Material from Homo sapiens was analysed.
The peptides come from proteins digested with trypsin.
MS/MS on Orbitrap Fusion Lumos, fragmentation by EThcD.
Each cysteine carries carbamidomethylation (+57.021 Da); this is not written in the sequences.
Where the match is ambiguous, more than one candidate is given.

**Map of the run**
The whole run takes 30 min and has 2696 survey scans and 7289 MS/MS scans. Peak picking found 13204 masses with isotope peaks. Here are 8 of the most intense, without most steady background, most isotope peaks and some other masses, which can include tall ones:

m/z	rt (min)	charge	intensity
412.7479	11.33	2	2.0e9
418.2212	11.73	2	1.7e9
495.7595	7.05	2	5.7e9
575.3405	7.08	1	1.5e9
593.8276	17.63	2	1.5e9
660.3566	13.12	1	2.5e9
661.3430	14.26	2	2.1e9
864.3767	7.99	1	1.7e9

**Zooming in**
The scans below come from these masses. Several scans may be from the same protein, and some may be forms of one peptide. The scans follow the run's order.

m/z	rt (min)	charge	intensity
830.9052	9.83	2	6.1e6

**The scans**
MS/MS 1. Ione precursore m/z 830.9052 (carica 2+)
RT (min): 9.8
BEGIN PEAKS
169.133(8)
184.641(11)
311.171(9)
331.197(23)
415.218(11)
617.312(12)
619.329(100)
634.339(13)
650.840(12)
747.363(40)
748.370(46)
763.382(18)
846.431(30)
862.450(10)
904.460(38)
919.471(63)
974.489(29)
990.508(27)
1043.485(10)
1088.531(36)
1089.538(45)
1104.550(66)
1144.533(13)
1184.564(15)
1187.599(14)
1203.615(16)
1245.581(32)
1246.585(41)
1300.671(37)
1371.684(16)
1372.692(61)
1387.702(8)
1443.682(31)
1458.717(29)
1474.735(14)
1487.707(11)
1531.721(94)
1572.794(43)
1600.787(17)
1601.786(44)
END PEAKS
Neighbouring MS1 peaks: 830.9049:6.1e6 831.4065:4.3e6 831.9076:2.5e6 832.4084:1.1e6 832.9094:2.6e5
Proposed sequence: ADSGPVNTGVETTTPSK (0.55) / ADGSPVNTGVETTTPSK (0.15) / other (0.30)
The peaks leave doubt about the order of one residue pair.
Peak assignments (best match): 331.197 y3; 634.339 y6; 763.382 y7; 862.450 y8; 919.471 y9; 617.312 y12 2+; 1387.702 y14; 1474.735 y15; 747.363 z7; 846.431 z8; 1371.684 z14; 1458.717 z15; 1246.585 c13; 1531.721 c16; 415.218 y4-NH3; 619.329 z6+H; 748.370 z7+H; 904.460 z9+H; 1372.692 z14+H; 1043.485 c11-H; 1144.533 c12-H; 1245.581 c13-H; 1443.682 c15-H; 311.171 int(PVN)

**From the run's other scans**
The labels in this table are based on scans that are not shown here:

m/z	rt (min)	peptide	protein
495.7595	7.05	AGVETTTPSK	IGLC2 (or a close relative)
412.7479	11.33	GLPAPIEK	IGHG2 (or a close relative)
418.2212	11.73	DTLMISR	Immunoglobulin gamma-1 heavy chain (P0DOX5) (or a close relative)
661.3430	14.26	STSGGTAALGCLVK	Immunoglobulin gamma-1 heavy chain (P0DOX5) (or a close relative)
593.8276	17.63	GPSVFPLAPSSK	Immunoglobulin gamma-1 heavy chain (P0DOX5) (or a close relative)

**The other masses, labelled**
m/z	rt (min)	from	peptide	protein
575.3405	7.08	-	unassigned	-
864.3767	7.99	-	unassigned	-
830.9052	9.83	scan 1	ADSGPVNTGVETTTPSK (uncertain)	-
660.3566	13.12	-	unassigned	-